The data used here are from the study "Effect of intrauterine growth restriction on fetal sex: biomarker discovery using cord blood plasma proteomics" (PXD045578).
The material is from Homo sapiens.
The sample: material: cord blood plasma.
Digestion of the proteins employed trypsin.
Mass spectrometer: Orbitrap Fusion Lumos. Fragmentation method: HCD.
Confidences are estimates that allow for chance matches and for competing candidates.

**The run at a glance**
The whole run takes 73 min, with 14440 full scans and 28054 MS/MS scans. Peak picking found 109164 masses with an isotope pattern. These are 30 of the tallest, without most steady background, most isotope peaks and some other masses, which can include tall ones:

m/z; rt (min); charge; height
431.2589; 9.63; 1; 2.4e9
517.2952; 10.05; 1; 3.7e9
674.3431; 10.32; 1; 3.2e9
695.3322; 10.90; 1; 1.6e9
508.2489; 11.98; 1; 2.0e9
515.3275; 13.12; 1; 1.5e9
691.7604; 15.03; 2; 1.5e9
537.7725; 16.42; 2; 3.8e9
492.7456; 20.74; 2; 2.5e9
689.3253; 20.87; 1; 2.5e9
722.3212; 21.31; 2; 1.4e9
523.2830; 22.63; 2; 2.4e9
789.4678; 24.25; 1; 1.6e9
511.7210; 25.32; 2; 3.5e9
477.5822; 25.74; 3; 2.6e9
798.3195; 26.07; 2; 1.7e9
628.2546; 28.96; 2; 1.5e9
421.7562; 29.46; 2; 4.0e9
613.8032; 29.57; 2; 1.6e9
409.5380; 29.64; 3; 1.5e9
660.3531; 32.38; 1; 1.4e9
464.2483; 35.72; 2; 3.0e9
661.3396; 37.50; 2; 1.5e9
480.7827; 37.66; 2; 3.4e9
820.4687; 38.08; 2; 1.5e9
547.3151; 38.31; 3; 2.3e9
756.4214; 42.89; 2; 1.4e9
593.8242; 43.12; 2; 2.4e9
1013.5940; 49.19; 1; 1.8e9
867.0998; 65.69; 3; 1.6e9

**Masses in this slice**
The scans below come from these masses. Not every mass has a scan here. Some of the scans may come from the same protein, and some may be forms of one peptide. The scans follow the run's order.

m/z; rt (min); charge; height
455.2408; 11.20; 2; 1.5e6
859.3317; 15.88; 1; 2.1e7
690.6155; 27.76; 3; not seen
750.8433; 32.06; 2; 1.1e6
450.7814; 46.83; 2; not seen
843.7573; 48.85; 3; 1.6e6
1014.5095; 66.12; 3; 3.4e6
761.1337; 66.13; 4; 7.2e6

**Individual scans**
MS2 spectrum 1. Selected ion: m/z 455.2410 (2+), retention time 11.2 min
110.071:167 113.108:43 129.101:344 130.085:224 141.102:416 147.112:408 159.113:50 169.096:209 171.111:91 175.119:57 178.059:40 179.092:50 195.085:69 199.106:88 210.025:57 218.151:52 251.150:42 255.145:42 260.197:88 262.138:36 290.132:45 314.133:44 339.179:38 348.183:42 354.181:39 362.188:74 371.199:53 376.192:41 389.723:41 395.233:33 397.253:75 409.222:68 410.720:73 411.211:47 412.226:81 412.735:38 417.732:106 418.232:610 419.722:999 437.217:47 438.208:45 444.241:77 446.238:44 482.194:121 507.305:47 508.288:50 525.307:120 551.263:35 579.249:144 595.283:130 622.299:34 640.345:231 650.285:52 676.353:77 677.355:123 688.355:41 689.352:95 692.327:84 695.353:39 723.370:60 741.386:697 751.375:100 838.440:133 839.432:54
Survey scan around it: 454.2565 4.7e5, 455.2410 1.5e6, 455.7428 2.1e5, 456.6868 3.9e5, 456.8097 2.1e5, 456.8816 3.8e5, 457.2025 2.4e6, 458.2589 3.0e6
Ion assignments: 147.11: y1+, 260.20: y2+, 397.25: y3+, 525.31: y4+, 640.35: y5+, 741.39: y6+, 371.20: y6++, 838.44: y7+, 419.72: y7++, 169.10: b2+, 650.29: b6+, 129.10: y1-H2O+, 130.09: y1-NH3+, 507.31: y4-H2O+, 508.29: y4-NH3+, 723.37: y6-H2O+, 362.19: y6-H2O++, 410.72: y7-H2O++, 411.21: y7-NH3++, 141.10: a2+, 446.24: precursor-H2O++, 171.11: int PT-CO, 199.11: int PT, 251.15: int HI, 314.13: int PTD, 482.19: int TDQH, 579.25: int PTDQH, 110.07: H immonium
Sequence: APTDQHIK (0.99)

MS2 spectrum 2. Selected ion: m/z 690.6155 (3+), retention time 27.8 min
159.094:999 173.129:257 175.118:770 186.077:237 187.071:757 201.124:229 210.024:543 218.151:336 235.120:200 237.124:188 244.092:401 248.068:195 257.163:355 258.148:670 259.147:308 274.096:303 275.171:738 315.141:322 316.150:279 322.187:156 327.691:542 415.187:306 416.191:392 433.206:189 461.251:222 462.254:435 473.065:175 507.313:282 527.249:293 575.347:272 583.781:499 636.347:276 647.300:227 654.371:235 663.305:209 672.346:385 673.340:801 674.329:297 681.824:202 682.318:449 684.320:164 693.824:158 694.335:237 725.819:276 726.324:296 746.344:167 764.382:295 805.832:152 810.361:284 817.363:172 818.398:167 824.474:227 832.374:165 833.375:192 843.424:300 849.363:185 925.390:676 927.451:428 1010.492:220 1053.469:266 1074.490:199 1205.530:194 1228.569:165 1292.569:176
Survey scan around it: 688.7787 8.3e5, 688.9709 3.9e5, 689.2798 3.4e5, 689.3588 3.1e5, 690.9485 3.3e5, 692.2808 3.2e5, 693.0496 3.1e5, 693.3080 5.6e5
Ion assignments: 175.12: y1+, 322.19: y2+, 507.31: y4+, 636.35: y5+, 927.45: y7+, 1074.49: y8+, 1205.53: y9+, 1292.57: y10+, 682.32: y11++, 725.82: y12++, 805.83: y13++, 849.36: y14++, 187.07: b2+, 244.09: b3+, 1228.57: y10-CH4SO+, 693.82: y12-CH4SO++, 726.32: y12++ M+1
Sequence: ADGESC[+57.0215]SASMM[+15.9949]YQEGKFR (0.90) / ADGESC[+57.0215]SASM[+15.9949]MYQEGKFR (0.05)
The doubt is over which residue is modified.

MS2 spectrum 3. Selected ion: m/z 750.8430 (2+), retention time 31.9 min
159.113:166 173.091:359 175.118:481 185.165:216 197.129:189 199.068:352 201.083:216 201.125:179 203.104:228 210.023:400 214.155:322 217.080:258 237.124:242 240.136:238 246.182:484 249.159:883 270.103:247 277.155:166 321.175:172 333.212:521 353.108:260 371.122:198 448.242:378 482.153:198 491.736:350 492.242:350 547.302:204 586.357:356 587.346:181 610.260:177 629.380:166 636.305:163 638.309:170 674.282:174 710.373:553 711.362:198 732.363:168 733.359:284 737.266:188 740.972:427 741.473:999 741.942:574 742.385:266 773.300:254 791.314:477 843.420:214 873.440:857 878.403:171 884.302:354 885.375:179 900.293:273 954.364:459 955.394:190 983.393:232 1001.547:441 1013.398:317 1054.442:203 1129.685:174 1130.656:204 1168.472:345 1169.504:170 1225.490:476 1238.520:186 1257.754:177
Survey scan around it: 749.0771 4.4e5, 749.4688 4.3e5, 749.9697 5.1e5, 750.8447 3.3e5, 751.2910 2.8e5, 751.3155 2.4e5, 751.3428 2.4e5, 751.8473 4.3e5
Ion assignments: 246.18: y2+, 333.21: y3+, 448.24: y4+, 547.30: y5+, 710.37: y6+, 873.44: y7+, 1001.55: y8+, 371.12: b4+, 791.31: b7+, 1168.47: b10+, 353.11: b4-H2O+, 482.15: b5-H2O+, 773.30: b7-H2O+, 199.07: a2+
Sequence: [-17.0265]-QDGSEKYYVDSVK (0.99)

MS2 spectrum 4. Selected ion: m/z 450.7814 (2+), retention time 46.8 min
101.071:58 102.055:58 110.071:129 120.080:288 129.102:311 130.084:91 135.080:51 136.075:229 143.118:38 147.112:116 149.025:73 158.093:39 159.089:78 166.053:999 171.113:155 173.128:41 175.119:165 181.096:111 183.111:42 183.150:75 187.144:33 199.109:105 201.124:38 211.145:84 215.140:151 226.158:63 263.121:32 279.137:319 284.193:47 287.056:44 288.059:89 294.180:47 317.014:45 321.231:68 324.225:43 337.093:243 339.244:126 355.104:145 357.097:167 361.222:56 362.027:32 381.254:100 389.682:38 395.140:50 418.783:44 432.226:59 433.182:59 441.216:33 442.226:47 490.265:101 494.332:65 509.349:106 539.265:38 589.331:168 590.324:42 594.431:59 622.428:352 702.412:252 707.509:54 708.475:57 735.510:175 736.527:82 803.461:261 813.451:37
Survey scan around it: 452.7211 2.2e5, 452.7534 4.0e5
Ion assignments: 166.05: y1+, 279.14: y2+, 226.16: b2+, 339.24: b3+, 509.35: b5+, 622.43: b6+, 735.51: b7+, 102.06: y1-CH4SO+, 215.14: y2-CH4SO+, 321.23: b3-H2O+, 594.43: a6+, 418.78: precursor-CH4SO++, 494.33: int PIIGI
Sequence: KPIIGILM[+15.9949] (0.98)

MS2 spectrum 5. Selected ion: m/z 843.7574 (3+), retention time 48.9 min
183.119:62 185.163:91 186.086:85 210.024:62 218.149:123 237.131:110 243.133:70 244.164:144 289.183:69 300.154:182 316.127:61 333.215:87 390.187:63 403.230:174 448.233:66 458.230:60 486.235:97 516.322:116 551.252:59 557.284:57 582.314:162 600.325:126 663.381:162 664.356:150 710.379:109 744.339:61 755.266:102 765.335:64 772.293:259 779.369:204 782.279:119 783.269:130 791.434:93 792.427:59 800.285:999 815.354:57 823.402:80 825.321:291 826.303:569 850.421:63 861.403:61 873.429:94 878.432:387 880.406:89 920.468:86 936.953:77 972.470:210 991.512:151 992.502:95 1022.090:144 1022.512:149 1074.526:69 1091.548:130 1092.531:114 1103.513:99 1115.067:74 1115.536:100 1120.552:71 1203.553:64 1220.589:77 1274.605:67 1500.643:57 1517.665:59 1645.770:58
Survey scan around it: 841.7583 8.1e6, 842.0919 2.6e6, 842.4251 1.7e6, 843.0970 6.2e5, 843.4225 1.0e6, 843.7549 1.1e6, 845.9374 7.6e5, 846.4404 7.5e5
Ion assignments: 333.22: y3+, 448.23: y4+, 710.38: y6+, 873.43: y7+, 1274.61: y11+, 1645.77: y14+, 823.40: y14++, 936.95: y16++, 972.47: y17++, 1115.07: y19++, 300.15: b3+, 486.24: b4+, 557.28: y9-NH3++
Sequence: GLEWVANIKQDGSEKYYVDSVK at M+1 (0.90)

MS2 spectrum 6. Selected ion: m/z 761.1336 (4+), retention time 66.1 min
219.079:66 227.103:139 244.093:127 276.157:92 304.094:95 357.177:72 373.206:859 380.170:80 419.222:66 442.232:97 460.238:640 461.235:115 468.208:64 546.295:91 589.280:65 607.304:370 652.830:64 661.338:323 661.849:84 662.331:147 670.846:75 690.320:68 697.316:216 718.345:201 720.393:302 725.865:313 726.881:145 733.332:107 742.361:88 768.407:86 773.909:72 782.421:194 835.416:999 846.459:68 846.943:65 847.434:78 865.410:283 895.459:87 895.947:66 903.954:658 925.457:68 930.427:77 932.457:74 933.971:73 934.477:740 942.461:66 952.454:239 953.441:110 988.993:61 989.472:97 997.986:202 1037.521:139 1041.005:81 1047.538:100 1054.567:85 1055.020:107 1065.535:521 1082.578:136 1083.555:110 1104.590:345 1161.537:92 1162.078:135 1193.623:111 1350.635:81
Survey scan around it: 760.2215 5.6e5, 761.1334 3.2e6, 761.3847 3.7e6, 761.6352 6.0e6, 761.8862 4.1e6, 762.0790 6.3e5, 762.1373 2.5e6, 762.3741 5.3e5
Ion assignments: 276.16: y2+, 373.21: y3+, 460.24: y4+, 607.30: y5+, 720.39: y6+, 835.42: y7+, 934.48: y8+, 1104.59: y10+, 1350.64: y12+, 988.99: y17++, 546.30: b4+, 661.34: b5+, 718.35: b6+, 865.41: b7+, 952.45: b8+, 1065.54: b9+, 1193.62: b10+, 661.85: b11++, 725.87: b12++, 782.42: b13++, 903.95: b15++, 997.99: b17++, 442.23: y4-H2O+, 468.21: b8-NH3++, 1047.54: b9-H2O+, 652.83: b11-H2O++, 773.91: b13-NH3++, 895.46: b15-NH3++, 989.47: b17-NH3++, 227.10: int PE, 244.09: int QD, 304.09: int DMG, 357.18: int LQD
Sequence: FRIEDGFSLKEQLQDMGLVDLFSPEK (0.99)

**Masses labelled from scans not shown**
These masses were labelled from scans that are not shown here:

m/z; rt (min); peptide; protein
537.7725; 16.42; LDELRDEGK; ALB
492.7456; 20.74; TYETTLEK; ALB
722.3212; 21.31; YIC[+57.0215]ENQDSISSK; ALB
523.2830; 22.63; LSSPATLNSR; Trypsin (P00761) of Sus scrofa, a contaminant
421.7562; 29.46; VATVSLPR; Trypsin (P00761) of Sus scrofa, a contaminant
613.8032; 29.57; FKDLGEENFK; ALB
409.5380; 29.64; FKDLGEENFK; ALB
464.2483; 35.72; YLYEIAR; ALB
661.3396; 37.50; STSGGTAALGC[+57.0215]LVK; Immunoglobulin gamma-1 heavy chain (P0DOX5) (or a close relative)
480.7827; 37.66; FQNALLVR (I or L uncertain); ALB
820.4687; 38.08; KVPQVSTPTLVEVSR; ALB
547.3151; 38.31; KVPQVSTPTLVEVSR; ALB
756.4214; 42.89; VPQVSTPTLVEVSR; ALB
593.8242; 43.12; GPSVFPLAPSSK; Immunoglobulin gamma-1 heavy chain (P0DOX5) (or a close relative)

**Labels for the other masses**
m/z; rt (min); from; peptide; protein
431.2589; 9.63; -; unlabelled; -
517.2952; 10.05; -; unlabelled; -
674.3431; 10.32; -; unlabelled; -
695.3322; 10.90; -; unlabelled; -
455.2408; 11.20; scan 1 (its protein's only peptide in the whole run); APTDQHIK; COL9A1 (rests on one peptide)
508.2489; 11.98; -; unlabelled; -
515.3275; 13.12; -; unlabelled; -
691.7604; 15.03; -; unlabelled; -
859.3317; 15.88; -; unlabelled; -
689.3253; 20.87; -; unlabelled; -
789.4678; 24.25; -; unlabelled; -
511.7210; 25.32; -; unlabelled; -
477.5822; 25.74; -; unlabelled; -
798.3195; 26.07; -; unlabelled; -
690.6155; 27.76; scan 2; ADGESC[+57.0215]SASMM[+15.9949]YQEGKFR (site uncertain); SERPINC1
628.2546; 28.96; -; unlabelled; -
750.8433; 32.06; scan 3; [-17.0265]-QDGSEKYYVDSVK; IGHV3-7
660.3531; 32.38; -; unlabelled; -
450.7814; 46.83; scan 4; KPIIGILM[+15.9949]; GGH
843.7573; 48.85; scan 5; GLEWVANIKQDGSEKYYVDSVK at M+1; IGHV3-7
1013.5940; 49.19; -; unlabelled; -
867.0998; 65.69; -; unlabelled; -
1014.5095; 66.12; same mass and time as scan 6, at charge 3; FRIEDGFSLKEQLQDMGLVDLFSPEK; SERPINC1
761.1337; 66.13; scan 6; FRIEDGFSLKEQLQDMGLVDLFSPEK; SERPINC1

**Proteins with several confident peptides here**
- Scans 2 and 6: 2 peptides of Antithrombin-III (SERPINC1, P01008). These scans cover residues 274-291 and 355-380 of its 464 residues.
- Scans 3 and 5: 2 peptides of Immunoglobulin heavy variable 3-7 (IGHV3-7, P01780). These scans cover residues 63-84 of its 117 residues.